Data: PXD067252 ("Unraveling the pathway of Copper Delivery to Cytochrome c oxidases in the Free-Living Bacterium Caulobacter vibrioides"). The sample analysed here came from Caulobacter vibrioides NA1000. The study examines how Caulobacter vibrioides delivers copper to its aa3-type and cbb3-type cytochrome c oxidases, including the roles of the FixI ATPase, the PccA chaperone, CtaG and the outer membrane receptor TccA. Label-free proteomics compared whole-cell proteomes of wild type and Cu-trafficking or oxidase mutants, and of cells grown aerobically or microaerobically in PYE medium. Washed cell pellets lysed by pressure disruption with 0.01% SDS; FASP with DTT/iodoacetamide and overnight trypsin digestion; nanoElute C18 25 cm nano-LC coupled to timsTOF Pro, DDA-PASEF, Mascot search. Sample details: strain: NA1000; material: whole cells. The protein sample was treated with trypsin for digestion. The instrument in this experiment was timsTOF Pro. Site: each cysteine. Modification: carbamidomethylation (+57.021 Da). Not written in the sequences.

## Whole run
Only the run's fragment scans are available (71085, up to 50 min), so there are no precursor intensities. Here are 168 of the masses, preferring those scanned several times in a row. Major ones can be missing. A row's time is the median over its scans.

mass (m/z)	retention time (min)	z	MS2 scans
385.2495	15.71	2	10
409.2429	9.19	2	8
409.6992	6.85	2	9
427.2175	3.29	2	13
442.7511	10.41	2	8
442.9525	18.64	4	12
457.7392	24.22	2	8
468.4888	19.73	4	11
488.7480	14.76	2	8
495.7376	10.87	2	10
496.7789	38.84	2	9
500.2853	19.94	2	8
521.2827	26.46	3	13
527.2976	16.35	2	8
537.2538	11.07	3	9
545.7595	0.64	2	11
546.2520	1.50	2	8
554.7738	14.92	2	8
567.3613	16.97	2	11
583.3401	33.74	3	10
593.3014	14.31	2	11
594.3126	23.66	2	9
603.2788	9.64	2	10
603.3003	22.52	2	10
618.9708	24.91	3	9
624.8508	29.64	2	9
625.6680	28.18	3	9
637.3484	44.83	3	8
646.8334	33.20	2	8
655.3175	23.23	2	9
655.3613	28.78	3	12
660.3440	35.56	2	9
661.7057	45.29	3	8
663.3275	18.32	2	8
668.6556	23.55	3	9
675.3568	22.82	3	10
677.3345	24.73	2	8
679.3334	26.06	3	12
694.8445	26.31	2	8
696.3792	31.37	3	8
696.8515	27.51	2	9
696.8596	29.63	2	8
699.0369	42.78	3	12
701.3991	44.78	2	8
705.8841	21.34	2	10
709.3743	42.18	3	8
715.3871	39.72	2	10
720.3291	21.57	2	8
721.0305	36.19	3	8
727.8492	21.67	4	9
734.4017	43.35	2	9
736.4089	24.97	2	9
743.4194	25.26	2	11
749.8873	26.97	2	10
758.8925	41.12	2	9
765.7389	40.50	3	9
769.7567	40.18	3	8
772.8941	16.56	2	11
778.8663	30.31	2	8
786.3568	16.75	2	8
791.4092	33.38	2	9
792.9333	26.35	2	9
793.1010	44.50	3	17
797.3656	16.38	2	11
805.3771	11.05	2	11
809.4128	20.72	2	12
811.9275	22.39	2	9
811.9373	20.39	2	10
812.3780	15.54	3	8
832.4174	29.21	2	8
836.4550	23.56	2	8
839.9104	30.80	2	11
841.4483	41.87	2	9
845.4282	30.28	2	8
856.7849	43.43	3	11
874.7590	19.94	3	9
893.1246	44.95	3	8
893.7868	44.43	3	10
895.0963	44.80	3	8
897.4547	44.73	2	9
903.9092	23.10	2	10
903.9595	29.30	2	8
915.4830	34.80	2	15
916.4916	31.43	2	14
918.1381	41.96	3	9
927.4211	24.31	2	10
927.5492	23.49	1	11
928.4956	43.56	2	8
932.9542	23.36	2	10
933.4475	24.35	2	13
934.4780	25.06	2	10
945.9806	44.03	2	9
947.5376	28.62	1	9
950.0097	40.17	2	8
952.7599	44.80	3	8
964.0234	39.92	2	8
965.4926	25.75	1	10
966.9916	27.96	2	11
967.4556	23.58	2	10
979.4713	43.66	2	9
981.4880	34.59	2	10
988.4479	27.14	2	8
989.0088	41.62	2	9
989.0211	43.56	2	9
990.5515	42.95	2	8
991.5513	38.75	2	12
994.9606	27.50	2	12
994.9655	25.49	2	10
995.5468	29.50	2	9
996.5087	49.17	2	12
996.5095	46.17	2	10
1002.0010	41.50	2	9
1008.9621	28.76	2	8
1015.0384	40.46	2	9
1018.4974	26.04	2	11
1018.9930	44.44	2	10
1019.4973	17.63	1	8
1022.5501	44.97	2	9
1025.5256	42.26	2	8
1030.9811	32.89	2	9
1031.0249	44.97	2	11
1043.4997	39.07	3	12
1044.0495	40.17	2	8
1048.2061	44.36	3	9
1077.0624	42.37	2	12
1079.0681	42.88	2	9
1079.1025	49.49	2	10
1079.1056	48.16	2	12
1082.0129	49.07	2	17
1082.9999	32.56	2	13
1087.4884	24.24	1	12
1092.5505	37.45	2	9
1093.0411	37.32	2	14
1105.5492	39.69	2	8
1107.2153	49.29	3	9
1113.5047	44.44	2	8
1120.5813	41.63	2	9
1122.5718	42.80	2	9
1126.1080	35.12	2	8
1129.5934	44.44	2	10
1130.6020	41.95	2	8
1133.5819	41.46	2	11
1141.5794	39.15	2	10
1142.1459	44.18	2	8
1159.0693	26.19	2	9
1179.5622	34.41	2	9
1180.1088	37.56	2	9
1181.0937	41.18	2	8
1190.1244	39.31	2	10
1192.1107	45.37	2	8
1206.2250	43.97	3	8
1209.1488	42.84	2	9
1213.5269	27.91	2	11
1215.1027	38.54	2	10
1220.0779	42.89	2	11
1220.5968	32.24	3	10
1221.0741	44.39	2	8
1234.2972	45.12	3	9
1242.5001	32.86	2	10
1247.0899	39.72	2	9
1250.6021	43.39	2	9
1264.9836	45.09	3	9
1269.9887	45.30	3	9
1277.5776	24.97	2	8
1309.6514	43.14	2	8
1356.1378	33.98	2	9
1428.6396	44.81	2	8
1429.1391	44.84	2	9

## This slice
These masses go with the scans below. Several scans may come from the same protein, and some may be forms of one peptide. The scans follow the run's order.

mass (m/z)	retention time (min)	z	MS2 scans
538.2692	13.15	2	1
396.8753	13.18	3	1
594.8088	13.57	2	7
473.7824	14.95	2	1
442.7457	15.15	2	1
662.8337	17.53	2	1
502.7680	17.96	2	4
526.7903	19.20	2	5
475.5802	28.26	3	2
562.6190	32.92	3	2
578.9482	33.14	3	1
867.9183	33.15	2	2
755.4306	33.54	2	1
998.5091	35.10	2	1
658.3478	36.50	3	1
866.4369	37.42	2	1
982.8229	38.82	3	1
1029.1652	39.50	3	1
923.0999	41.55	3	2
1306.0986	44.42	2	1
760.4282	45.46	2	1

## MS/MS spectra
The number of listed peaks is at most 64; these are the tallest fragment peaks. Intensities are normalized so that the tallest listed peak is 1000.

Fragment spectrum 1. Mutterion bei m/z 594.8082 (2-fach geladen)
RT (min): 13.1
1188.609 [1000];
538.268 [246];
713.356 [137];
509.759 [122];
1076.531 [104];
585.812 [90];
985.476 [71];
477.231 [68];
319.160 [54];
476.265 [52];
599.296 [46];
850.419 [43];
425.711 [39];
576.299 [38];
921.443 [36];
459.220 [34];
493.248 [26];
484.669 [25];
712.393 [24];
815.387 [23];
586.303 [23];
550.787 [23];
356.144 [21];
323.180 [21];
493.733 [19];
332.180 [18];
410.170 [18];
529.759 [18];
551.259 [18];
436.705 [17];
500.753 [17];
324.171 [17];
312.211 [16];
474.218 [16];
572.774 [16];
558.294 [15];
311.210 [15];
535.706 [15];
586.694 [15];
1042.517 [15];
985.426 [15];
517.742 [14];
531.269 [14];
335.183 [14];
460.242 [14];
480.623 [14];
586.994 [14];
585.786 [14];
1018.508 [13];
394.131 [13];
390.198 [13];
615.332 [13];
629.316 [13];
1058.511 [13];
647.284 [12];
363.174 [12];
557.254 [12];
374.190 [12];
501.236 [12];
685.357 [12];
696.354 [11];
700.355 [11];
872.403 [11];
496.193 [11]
Fragment ions: 319.160 y3 +DGK | 390.198 y4 +A | 477.231 y5 +S | 576.299 y6 +V | 713.356 y7 +H | 850.419 y8 +H | 425.711 y8++ | 921.443 y9 +A | 1018.508 y10 +P | 509.759 y10++ | 538.268 y11++ +G | 476.265 b5 | 712.393 b7 +HV | 985.476 b10 +SAD | 493.248 b10++ | 1042.517 b11 +G | 459.220 y5-H2O | 558.294 y6-H2O | 500.753 y10-H2O++ | 501.236 y10-NH3++ | 1058.511 y11-NH3 | 529.759 y11-NH3++ | 585.812 precursor-H2O++ | 586.303 precursor-NH3++ | 1188.609 precursor | 629.316 int. PAHHVS
Putative peptide: IGPAHHVSADGK
Conf.: very high

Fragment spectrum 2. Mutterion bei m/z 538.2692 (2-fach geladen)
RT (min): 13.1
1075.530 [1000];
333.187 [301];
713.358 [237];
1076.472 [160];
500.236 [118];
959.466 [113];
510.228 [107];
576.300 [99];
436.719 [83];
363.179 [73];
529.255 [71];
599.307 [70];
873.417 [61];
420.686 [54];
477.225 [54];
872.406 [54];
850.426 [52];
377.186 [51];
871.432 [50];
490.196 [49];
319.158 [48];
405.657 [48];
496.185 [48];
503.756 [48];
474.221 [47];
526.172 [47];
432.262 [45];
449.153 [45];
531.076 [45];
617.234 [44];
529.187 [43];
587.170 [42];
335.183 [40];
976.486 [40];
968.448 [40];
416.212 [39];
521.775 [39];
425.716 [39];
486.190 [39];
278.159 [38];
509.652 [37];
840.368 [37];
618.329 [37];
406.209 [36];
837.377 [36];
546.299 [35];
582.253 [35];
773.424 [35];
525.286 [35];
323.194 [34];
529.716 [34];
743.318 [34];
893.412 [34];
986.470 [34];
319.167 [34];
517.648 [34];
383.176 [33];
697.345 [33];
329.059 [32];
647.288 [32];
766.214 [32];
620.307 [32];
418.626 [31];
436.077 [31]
Relative to scan 1, this peptide measures about 113.08 Da lighter. Shared peaks include that scan's y3, y5, y6, y7, y8 and y8++. Moved by the same mass: that scan's b5 to 363.179 (b4 here), b7 to 599.307 (b6 here), b10 to 872.406 (b9 here).
Fragment ions: 319.158 y3 +DGK | 477.225 y5 +SA | 576.300 y6 +V | 713.358 y7 +H | 850.426 y8 +H | 425.716 y8++ | 363.179 b4 | 500.236 b5 +H | 599.307 b6 +V | 872.406 b9 +SAD | 335.183 a4 | 529.255 precursor-H2O++ | 1075.530 precursor
Putative peptide: GPAHHVSADGK
Conf.: very high

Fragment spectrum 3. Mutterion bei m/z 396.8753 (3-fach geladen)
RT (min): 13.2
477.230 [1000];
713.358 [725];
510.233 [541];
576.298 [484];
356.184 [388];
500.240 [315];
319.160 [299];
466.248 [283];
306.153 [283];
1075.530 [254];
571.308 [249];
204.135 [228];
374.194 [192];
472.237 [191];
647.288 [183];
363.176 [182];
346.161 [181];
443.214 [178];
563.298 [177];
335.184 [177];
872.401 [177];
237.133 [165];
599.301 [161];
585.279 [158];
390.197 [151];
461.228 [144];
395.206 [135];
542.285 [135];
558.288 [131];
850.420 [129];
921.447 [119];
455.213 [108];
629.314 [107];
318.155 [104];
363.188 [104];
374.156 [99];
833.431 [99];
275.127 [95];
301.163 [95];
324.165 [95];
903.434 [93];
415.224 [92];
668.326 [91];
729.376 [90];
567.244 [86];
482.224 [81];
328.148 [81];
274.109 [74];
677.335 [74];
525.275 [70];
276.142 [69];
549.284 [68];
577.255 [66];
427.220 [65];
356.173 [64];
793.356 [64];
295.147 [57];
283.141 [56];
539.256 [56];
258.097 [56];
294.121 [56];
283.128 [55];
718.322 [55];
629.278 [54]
Same neutral mass as scan 1, in a different charge state and at about the same time. Shared peaks include scan 1's y3, y4, y5, y6, y7, y8 and y9.
Fragment ions: 204.135 y2 +GK | 319.160 y3 +D | 390.197 y4 +A | 477.230 y5 +S | 576.298 y6 +V | 713.358 y7 +H | 850.420 y8 +H | 921.447 y9 +A | 461.228 y9++ | 1075.530 y11 +GP | 558.288 y6-H2O | 903.434 y9-H2O | 306.153 int. PAH | 324.165 int. HVS | 346.161 int. AHH | 363.176 int. GPAH | 374.194 int. HHV | 395.206 int. HVSA | 443.214 int. PAHH | 542.285 int. PAHHV | 629.314 int. PAHHVS
Putative peptide: IGPAHHVSADGK
Conf.: very high

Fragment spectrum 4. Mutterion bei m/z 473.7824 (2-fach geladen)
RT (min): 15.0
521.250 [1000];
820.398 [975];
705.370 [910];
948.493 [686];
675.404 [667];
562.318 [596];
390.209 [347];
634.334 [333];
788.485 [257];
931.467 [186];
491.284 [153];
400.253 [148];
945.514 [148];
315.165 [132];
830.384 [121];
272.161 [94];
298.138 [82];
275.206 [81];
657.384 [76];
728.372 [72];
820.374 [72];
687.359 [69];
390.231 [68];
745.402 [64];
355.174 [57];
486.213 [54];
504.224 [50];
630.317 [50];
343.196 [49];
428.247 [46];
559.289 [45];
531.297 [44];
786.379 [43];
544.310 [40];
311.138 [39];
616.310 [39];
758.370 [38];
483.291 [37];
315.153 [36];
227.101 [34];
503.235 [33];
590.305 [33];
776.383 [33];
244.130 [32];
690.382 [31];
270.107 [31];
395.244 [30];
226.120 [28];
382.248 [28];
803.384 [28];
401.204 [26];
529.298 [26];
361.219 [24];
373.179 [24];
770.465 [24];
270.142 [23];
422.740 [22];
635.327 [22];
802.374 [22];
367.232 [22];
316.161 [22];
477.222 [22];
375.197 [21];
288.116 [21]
Fragment ions: 275.206 y2 +KK | 390.231 y3 +D | 491.284 y4 +T | 562.318 y5 +A | 675.404 y6 +I | 788.485 y7 +I | 272.161 b3 +SAI | 544.310 y5-H2O | 657.384 y6-H2O | 770.465 y7-H2O | 367.232 b4-H2O | 270.107 int. ATD-H2O | 288.116 int. ATD | 401.204 int. IATD
Putative peptide: SAIIATDKK
Conf.: very high
Likely interfering peptide: KDAIMGTGR [z=2] - 244.130 b2 | 315.165 b3 | 390.209 y4 | 428.247 b4 | 521.250 y5 | 559.289 b5 | 616.310 b6 | 634.334 y6 | 705.370 y7 | 820.398 y8

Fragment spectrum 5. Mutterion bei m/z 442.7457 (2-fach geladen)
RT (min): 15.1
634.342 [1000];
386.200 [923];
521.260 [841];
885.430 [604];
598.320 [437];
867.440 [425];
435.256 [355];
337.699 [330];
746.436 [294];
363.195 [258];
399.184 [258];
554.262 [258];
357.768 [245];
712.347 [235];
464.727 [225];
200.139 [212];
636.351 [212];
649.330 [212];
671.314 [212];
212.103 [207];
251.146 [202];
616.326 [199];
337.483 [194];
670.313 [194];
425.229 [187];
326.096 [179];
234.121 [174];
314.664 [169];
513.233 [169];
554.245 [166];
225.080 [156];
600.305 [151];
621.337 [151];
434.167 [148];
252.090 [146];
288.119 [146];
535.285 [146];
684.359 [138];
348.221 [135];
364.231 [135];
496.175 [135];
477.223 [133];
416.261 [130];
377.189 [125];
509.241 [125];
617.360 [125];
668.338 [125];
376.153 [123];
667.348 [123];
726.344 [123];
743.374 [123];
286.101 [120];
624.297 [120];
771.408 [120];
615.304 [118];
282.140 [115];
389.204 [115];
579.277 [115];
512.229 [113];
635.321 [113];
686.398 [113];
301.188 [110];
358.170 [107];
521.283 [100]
Fragment ions: 521.260 y5 | 634.342 y6 +L | 771.408 y7 +H | 386.200 y7++ | 251.146 b2 +LH | 364.231 b3 +L | 667.348 b6 +SSE | 200.139 y2-H2O | 616.326 y6-H2O | 649.330 b6-H2O | 288.119 int. SEA
Putative peptide: LHLSSEAK
Conf.: high

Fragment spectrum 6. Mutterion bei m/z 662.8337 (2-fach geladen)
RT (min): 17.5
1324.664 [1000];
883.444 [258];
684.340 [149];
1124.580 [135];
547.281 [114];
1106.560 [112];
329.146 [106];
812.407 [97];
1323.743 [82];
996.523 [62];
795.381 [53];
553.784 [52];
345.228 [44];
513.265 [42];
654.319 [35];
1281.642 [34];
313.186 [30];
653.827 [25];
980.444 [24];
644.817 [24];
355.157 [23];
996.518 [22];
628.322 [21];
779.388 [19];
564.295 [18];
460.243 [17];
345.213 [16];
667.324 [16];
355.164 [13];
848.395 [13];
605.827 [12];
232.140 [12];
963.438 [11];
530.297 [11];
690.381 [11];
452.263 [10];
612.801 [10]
Fragment ions: 232.140 y2 +GR | 345.228 y3 +L | 460.243 y4 +D | 547.281 y5 +S | 684.340 y6 +H | 812.407 y7 +Q | 883.444 y8 +A | 996.523 y9 +L | 1124.580 y10 +Q | 329.146 b3 +AEQ | 513.265 b5 +LA | 980.444 b9 | 667.324 y6-NH3 | 795.381 y7-NH3 | 1106.560 y10-H2O | 553.784 y10-H2O++ | 848.395 b8-NH3 | 653.827 precursor-H2O++ | 654.319 precursor-NH3++ | 1324.664 precursor | 313.186 int. QLA
Putative peptide: AEQLAQHSDLGR
Conf.: very high

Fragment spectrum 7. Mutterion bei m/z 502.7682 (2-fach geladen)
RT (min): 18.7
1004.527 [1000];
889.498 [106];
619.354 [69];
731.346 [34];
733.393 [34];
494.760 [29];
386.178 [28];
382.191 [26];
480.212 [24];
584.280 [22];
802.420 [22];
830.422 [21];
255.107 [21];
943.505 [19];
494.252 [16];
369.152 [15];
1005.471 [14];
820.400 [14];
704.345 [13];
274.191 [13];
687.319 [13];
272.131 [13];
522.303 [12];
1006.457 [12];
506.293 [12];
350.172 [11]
Fragment ions: 274.191 y2 +VR | 522.303 y4 +TF | 619.354 y5 +P | 733.393 y6 +N | 889.498 y7 +R | 272.131 b2 +DR | 386.178 b3 +N | 584.280 b5 +PT | 731.346 b6 +F | 830.422 b7 +V | 255.107 b2-NH3 | 369.152 b3-NH3 | 802.420 a7 | 494.252 precursor-NH3++ | 1004.527 precursor
Putative peptide: DRNPTFVR
Conf.: very high

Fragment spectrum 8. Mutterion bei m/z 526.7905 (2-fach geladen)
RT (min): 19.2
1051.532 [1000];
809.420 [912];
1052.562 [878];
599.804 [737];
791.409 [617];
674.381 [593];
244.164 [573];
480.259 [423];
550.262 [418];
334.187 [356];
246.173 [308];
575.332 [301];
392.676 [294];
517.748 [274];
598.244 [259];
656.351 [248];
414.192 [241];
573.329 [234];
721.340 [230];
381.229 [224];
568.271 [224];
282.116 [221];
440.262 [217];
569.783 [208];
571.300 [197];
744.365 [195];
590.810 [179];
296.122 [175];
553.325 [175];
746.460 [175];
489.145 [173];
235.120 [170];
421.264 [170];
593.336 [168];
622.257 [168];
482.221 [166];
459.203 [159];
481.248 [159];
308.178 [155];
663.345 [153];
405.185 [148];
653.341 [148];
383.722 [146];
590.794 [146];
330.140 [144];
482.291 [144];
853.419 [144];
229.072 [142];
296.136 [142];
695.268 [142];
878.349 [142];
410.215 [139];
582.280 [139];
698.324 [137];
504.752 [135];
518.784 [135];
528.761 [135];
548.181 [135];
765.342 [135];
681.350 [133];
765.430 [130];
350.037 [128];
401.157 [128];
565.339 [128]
Fragment ions: 244.164 y2 +PK | 573.329 y5 +LTD | 674.381 y6 +T | 480.259 b5 | 593.336 b6 +L | 809.420 b8 +TD | 656.351 y6-H2O | 575.332 b6-H2O | 791.409 b8-H2O
Putative peptide: GAIHTLTDPK
Conf.: high

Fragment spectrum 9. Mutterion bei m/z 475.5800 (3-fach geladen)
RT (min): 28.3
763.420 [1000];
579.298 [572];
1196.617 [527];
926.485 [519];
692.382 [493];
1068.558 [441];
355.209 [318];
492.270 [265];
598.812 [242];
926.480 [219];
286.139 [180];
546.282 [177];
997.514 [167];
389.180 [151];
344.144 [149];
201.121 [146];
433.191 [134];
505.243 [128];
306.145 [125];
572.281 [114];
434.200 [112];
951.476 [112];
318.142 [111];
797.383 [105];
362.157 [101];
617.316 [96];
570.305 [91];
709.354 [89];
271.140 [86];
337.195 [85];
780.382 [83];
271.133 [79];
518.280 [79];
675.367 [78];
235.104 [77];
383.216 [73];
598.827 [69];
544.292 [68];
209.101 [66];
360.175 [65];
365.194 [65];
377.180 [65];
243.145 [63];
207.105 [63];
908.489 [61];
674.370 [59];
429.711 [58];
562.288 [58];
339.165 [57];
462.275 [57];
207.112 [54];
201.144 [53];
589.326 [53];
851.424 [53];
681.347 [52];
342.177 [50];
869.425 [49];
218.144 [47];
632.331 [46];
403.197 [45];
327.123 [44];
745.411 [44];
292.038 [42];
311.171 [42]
Fragment ions: 355.209 y3 +HAK | 492.270 y4 +H | 579.298 y5 +S | 692.382 y6 +I | 763.420 y7 +A | 926.485 y8 +Y | 997.514 y9 +A | 1068.558 y10 +A | 570.305 y11++ +A | 1196.617 y12 +G | 598.812 y12++ | 286.139 b3 +DLG | 337.195 y3-H2O | 674.370 y6-H2O | 745.411 y7-H2O | 339.165 b4-H2O | 201.121 a2 | 271.140 int. GAAA | 306.145 int. AAY | 344.144 int. SHH-H2O | 362.157 int. SHH | 377.180 int. AAAY | 433.191 int. SHHA
Putative peptide: DLGAAAYAISHHAK
Conf.: very high

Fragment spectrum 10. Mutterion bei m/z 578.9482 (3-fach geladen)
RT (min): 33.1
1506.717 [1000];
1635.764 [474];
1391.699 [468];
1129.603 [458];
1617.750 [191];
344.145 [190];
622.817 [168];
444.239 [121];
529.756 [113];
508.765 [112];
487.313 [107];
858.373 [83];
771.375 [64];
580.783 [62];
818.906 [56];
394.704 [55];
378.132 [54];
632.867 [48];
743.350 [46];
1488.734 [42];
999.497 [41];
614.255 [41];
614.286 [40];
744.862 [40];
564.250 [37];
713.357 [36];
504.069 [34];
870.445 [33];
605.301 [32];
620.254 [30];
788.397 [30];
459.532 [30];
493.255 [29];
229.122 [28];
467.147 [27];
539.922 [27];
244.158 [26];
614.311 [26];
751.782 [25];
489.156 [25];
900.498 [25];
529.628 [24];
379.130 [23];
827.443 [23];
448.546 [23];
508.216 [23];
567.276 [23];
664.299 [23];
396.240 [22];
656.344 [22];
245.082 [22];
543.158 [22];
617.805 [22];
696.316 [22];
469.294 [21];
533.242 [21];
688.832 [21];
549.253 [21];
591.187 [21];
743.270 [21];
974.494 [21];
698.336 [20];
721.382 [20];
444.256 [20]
Fragment ions: 487.313 y4 | 244.158 y4++ | 788.397 y7 +GED | 394.704 y7++ | 444.239 y8++ +V | 508.765 y9++ +E | 1129.603 y10 +I | 622.817 y11++ +D | 1391.699 y12 +F | 1506.717 y13 +D | 1635.764 y14 +E | 229.122 b2 +VE | 344.145 b3 +D | 713.357 y6-H2O | 771.375 y7-NH3 | 870.445 y8-NH3 | 999.497 y9-NH3 | 614.311 y11-NH3++ | 1488.734 y13-H2O | 744.862 y13-H2O++ | 1617.750 y14-H2O | 378.132 int. DFD
Putative peptide: VEDFDIEVGEDGVRR
Conf.: very high

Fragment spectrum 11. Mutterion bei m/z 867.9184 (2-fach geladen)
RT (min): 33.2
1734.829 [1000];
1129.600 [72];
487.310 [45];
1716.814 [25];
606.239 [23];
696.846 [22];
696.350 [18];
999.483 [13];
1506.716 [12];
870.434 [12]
The same neutral mass as scan 10, in a different charge state and at about the same time. The peaks in common include scan 10's y4, y10 and y13.
Fragment ions: 487.310 y4 | 1129.600 y10 | 696.350 y12++ +FD | 1506.716 y13 +D | 606.239 b5 | 870.434 y8-NH3 | 999.483 y9-NH3 | 1734.829 precursor | 696.846 y12++ iso1
Putative peptide: VEDFDIEVGEDGVRR
Conf.: high

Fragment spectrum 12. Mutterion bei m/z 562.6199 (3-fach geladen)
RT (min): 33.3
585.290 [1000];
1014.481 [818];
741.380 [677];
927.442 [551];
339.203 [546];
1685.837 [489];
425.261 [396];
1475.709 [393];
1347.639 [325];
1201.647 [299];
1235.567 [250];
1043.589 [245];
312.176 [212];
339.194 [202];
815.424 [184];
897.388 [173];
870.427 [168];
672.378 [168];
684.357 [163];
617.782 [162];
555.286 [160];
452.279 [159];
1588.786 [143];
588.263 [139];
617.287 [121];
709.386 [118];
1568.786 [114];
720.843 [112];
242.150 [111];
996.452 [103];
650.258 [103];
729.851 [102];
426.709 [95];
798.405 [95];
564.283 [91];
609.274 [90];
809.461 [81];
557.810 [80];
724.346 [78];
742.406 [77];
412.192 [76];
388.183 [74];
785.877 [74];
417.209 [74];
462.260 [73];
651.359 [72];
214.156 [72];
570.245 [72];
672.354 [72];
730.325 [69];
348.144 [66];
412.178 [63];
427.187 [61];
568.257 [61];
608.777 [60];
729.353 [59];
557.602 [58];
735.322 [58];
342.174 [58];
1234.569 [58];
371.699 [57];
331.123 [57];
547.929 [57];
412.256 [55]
Fragment ions: 312.176 y2 +HR | 425.261 y3 +L | 585.290 y4 +C | 684.357 y5 +V | 741.380 y6 +G | 870.427 y7 +E | 927.442 y8 +G | 1014.481 y9 +S | 1234.569 y11 +GY | 617.782 y11++ | 1347.639 y12 +L | 1475.709 y13 +Q | 1588.786 y14 +L | 339.203 b3 +PLQ | 452.279 b4 +L | 672.378 b6 +GY | 568.257 y4-NH3 | 724.346 y6-NH3 | 426.709 y7-H2O++ | 996.452 y9-H2O | 608.777 y11-H2O++ | 609.274 y11-NH3++ | 729.353 y13-H2O++ | 729.851 y13-NH3++ | 798.405 b8-H2O | 1685.837 precursor | 214.156 int. LQ-CO | 242.150 int. LQ | 331.123 int. SGEG | 412.256 int. LQLG
Putative peptide: PLQLGYSGEGVCLHR
Conf.: very high

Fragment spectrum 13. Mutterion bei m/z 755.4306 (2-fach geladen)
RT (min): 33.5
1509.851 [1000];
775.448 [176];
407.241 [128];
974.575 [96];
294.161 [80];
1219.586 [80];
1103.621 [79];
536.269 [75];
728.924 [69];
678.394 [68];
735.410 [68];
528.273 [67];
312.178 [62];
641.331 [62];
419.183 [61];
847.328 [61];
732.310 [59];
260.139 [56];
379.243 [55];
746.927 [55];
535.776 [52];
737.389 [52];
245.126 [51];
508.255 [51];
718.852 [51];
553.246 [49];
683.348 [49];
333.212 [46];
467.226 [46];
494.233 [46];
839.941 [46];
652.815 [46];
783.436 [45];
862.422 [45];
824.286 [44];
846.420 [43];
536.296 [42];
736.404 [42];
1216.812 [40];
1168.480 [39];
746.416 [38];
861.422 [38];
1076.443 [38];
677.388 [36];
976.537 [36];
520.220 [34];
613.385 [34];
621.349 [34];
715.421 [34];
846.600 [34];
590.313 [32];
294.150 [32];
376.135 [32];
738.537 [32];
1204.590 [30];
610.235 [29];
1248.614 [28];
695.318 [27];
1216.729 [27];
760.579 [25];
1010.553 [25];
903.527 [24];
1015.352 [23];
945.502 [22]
Fragment ions: 678.394 y6 | 775.448 y7 +P | 903.527 y8 +K | 974.575 y9 +A | 1103.621 y10 +E | 1216.729 y11 +I | 677.388 y12++ +H | 294.161 b3 +GVH | 407.241 b4 +I | 735.410 b7 +EAK | 379.243 a4 | 746.416 precursor-H2O++ | 746.927 precursor-NH3++ | 1509.851 precursor
Putative peptide: GVHIEAKPFSIGVR
Conf.: very high

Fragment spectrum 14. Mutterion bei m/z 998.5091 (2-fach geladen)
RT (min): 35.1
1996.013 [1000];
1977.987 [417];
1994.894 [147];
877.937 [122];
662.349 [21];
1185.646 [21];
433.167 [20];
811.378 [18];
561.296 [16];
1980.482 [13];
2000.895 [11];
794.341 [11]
Fragment ions: 561.296 y5 | 662.349 y6 +T | 1185.646 y11 | 877.937 y16++ | 811.378 b7 | 794.341 b7-NH3 | 1996.013 precursor
Putative peptide: QIPGYDHPDVVLTGVETR
Conf.: low

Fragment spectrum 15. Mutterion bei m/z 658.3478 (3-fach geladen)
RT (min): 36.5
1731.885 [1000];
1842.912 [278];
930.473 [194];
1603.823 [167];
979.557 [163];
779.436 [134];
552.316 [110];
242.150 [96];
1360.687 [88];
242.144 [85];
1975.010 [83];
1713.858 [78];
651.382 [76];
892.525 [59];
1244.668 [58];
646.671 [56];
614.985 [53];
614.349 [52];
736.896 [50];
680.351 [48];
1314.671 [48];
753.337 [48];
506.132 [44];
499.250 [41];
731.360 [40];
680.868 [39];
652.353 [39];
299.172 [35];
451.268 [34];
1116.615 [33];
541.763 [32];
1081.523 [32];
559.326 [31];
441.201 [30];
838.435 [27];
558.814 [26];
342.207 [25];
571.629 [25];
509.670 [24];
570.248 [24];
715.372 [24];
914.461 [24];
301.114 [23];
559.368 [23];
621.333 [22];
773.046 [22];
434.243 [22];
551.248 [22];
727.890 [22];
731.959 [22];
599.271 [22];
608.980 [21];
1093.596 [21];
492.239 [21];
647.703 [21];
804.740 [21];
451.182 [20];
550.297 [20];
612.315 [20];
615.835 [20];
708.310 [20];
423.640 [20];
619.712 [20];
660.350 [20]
Fragment ions: 451.268 y3 +YLR | 552.316 y4 +T | 651.382 y5 +V | 779.436 y6 +Q | 892.525 y7 +L | 979.557 y8 +S | 1116.615 y9 +H | 558.814 y9++ | 1244.668 y10 +Q | 680.351 y11++ +D | 736.896 y12++ +L | 1603.823 y13 +M | 1731.885 y15 +GA | 930.473 y16++ +Q | 242.150 b2 +IQ | 299.172 b3 +G | 1081.523 b10 | 434.243 y3-NH3 | 550.297 y9-NH3++ | 727.890 y12-H2O++ | 1713.858 y15-H2O | 1842.912 y16-NH3
Putative peptide: IQGAMLDQHSLQVTYLR
Conf.: very high

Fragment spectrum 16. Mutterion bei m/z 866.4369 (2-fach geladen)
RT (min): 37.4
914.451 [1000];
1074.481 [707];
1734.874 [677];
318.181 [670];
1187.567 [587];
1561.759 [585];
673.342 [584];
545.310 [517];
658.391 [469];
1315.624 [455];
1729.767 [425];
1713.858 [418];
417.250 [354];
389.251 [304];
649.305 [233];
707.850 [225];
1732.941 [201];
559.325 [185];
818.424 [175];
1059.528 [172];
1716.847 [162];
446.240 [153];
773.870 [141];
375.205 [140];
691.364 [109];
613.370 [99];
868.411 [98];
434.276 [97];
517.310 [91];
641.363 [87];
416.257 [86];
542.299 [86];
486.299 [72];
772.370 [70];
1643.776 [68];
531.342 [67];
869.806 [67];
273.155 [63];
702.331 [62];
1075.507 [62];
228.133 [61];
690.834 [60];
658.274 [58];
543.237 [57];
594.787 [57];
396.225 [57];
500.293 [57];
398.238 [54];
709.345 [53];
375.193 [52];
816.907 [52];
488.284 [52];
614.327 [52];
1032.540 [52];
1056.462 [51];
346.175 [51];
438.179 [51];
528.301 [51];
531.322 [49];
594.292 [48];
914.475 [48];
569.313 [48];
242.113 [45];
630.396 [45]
Fragment ions: 416.257 y3 +QLR | 673.342 y5 +PC | 914.451 y8 +GTT[Dehydrated] | 1074.481 y9 +C | 1187.567 y10 +L | 594.292 y10++ | 1315.624 y11 +Q | 707.850 y12++ +V | 1561.759 y13 +F | 816.907 y14++ +A | 318.181 b3 +VAF | 417.250 b4 +V | 545.310 b5 +Q | 658.391 b6 +L | 818.424 b7 +C | 1059.528 b10 +GTT[Dehydrated] | 1056.462 y9-H2O | 649.305 y11-H2O++ | 772.370 y13-H2O++ | 641.363 b6-NH3 | 389.251 a4 | 517.310 a5 | 630.396 a6 | 228.133 int. VQ | 242.113 int. GTT[Dehydrated] | 375.205 int. FVQ | 446.240 int. AFVQ | 488.284 int. FVQL
Putative peptide: VAFVQLCGTT[Dehydrated]PCQLR
Conf.: low
Competing matches: VAFVQLCGT[Dehydrated]TPCQLR - low

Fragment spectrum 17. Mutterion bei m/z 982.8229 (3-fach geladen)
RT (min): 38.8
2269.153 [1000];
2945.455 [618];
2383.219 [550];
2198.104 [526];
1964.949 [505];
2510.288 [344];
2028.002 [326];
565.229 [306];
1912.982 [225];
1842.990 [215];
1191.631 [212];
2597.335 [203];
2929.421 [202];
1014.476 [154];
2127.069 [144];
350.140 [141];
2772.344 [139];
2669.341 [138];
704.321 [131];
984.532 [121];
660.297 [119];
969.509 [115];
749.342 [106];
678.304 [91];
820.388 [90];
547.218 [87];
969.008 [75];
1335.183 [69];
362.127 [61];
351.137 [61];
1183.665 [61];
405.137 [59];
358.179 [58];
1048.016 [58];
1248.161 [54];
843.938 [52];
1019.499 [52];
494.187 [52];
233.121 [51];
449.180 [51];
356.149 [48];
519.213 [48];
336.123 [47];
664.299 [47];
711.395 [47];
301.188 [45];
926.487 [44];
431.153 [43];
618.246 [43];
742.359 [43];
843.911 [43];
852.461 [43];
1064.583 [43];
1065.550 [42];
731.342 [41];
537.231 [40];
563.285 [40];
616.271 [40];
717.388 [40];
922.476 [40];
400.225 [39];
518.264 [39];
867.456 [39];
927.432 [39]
Fragment ions: 927.432 y8 | 1014.476 y9 +S | 1912.982 y17 | 2028.002 y18 +D | 2127.069 y19 +V | 2198.104 y20 +A | 2269.153 y21 +A | 1191.631 y22++ +I | 2510.288 y24 +GA | 2597.335 y25 +S | 350.140 b3 +DYA | 494.187 b5 +SG | 565.229 b6 +A | 678.304 b7 +I | 749.342 b8 +A | 820.388 b9 +A | 2772.344 b27 | 547.218 b6-H2O | 660.297 b7-H2O | 731.342 b8-H2O | 537.231 a6
Putative peptide: DYASGAIAAVDARPLQLGYSGEGVCLHR
Conf.: high

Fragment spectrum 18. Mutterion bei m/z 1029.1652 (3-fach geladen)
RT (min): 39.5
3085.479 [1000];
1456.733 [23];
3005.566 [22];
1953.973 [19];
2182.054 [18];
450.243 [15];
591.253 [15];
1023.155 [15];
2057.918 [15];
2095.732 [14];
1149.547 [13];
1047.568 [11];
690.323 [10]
Fragment ions: 450.243 y3 +FQR | 1456.733 y13 | 1953.973 y17 | 2182.054 y19 +ID | 591.253 b6 | 690.323 b7 +V | 1023.155 precursor-H2O+++ | 3085.479 precursor
Putative peptide: NANSGFVVDIDPERDYPGHPLAGVDFQR
Conf.: low

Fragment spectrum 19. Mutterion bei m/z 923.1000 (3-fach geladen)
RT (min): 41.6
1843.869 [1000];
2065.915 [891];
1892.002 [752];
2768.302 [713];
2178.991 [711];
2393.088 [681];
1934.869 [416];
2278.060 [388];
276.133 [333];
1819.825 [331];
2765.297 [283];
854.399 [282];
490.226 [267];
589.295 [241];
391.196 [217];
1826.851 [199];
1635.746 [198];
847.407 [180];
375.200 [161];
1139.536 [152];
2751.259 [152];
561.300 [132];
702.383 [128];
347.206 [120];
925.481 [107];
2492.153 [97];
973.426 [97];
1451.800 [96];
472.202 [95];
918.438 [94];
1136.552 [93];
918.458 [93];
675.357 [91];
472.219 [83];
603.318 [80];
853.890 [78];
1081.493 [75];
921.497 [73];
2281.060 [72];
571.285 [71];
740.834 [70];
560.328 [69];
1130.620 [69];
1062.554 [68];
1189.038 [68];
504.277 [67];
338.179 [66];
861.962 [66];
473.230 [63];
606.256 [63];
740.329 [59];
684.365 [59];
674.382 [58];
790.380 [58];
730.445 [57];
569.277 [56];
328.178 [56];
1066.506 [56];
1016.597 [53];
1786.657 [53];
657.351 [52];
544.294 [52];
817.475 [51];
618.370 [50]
Fragment ions: 560.328 y4 | 675.357 y5 +D | 338.179 y5++ | 790.380 y6 +D | 847.407 y7 +G | 918.438 y8 +A | 1136.552 y10 +AF | 740.329 y15++ | 1635.746 y17 +GV | 853.890 y18++ +A | 1934.869 y20 +NN | 2065.915 y21 +M | 2178.991 y22 +L | 2278.060 y23 +V | 1139.536 y23++ | 2393.088 y24 +D | 2492.153 y25 +V | 276.133 b3 +FGA | 375.200 b4 +V | 490.226 b5 +D | 589.295 b6 +V | 702.383 b7 +L | 657.351 y5-H2O | 1081.493 y22-NH3++ | 472.219 b5-H2O | 571.285 b6-H2O | 684.365 b7-H2O | 347.206 a4 | 561.300 a6 | 674.382 a7 | 740.834 y15++ iso1
Putative peptide: FGAVDVLMNNAGVGGGGDAFAGDDAWKR
Conf.: very high

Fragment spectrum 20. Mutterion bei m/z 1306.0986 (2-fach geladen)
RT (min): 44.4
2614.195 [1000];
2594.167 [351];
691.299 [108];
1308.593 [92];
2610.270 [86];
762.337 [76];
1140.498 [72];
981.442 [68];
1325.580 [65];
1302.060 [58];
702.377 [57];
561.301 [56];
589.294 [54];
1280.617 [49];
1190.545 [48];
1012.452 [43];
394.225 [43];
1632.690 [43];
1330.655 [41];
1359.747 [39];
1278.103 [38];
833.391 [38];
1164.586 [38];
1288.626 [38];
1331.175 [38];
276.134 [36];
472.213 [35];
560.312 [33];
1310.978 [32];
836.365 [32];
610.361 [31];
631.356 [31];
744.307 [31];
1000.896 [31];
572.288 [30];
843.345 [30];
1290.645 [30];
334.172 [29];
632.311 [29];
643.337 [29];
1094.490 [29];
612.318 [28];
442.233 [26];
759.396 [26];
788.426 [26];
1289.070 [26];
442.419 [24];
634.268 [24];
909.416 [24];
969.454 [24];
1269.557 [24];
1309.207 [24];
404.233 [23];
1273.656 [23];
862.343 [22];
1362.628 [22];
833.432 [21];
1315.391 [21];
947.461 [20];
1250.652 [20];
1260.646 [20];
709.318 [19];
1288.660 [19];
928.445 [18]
Relative to scan 19, the neutral mass is about 156.10 Da lighter. Recurring here: scan 19's b3, b6 and b7. Moved by the same mass: scan 19's y4 to 404.233 (y3 here), y7 to 691.299 (y6 here), y8 to 762.337 (y7 here).
Fragment ions: 404.233 y3 +AWK | 691.299 y6 +GDD | 762.337 y7 +A | 909.416 y8 +F | 276.134 b3 +FGA | 589.294 b6 +VDV | 702.377 b7 +L | 947.461 b9 +MN | 1288.626 b13 | 472.213 b5-H2O | 561.301 a6
Putative peptide: FGAVDVLMNNAGVGGGGDAFAGDDAWK
Conf.: high

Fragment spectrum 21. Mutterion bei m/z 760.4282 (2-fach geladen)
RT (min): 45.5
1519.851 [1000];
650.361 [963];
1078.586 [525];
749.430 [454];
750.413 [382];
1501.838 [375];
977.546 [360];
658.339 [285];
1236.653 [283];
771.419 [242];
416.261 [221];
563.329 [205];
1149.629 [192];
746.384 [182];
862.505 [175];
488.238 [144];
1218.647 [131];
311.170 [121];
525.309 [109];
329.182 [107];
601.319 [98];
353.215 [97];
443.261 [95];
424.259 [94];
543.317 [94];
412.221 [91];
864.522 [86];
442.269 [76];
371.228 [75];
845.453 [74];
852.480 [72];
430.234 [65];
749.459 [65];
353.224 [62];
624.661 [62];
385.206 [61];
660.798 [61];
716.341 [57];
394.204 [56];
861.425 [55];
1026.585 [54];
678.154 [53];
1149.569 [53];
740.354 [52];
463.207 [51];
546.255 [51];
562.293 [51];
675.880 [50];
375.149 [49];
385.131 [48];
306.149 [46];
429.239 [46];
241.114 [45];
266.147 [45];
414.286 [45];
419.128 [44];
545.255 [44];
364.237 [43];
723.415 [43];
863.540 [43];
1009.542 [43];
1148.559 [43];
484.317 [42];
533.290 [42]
Fragment ions: 416.261 y4 | 563.329 y5 +F | 650.361 y6 +S | 749.430 y7 +V | 862.505 y8 +L | 977.546 y9 +D | 1078.586 y10 +T | 1149.629 y11 +A | 1236.653 y12 +S | 371.228 b4 | 442.269 b5 +A | 543.317 b6 +T | 658.339 b7 +D | 771.419 b8 +L | 1218.647 y12-H2O | 353.215 b4-H2O | 424.259 b5-H2O | 525.309 b6-H2O | 852.480 b9-H2O | 1519.851 precursor | 329.182 int. GLSA | 375.149 int. SATD
Putative peptide: LGLSATDLVSFAVAR
Conf.: very high

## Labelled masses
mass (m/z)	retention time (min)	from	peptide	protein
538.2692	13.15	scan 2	GPAHHVSADGK	nuoE
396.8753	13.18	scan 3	IGPAHHVSADGK	nuoE
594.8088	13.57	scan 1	IGPAHHVSADGK	nuoE
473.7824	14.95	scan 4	SAIIATDKK	Myo-inositol-hexaphosphate 3-phosphohydrolase (A0A0H3C7P7)
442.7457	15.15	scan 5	LHLSSEAK	Myo-inositol-hexaphosphate 3-phosphohydrolase (A0A0H3C7P7)
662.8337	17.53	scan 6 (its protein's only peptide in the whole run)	AEQLAQHSDLGR	relE3 (rests on one peptide)
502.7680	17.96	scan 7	DRNPTFVR	fixG
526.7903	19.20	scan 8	GAIHTLTDPK	nuoE
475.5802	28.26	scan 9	DLGAAAYAISHHAK	FAD-dependent dehydrogenase (A0A0H3C7H0)
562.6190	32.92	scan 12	PLQLGYSGEGVCLHR	Myo-inositol-hexaphosphate 3-phosphohydrolase (A0A0H3C7P7)
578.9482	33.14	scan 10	VEDFDIEVGEDGVRR	FAD-dependent dehydrogenase (A0A0H3C7H0)
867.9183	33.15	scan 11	VEDFDIEVGEDGVRR	FAD-dependent dehydrogenase (A0A0H3C7H0)
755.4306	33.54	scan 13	GVHIEAKPFSIGVR	FAD-dependent dehydrogenase (A0A0H3C7H0)
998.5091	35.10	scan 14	QIPGYDHPDVVLTGVETR (uncertain)	FAD-dependent dehydrogenase (A0A0H3C7H0), if the peptide is right
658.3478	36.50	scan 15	IQGAMLDQHSLQVTYLR	fixG
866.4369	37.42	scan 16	VAFVQLCGTT[Dehydrated]PCQLR (site uncertain)	nuoE
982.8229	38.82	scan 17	DYASGAIAAVDARPLQLGYSGEGVCLHR	Myo-inositol-hexaphosphate 3-phosphohydrolase (A0A0H3C7P7)
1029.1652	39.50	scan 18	NANSGFVVDIDPERDYPGHPLAGVDFQR (uncertain)	FAD-dependent dehydrogenase (A0A0H3C7H0), if the peptide is right
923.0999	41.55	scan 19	FGAVDVLMNNAGVGGGGDAFAGDDAWKR	Short chain dehydrogenase (A0A0H3CG21)
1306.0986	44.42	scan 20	FGAVDVLMNNAGVGGGGDAFAGDDAWK	Short chain dehydrogenase (A0A0H3CG21)
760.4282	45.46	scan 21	LGLSATDLVSFAVAR	FAD-dependent dehydrogenase (A0A0H3C7H0)

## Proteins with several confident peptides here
- Scans 1, 2, 3, 8 and 16: 4 peptides of NADH-quinone oxidoreductase chain E (nuoE, A0A0H3C808). These scans cover residues 91-105, 118-129 and 190-199 of its 228 residues.
- Scans 4, 5, 12 and 17: 4 peptides of Myo-inositol-hexaphosphate 3-phosphohydrolase (CCNA_01353, A0A0H3C7P7). These scans cover residues 116-143, 182-189 and 383-391 of its 675 residues.
- Scans 7 and 15: 2 peptides of Polyferredoxin protein fixG (fixG, A0A0H3C861). These scans cover residues 246-262 and 388-395 of its 496 residues.
- Scans 9, 10, 11, 13 and 21: 4 peptides of FAD-dependent dehydrogenase (CCNA_01490, A0A0H3C7H0). These scans cover residues 26-40, 233-247, 283-296 and 317-330 of its 546 residues. Scans 14 and 18 may belong here too.
- Scans 19 and 20: 2 peptides of Short chain dehydrogenase (CCNA_03799, A0A0H3CG21). These scans cover residues 108-135 of its 307 residues.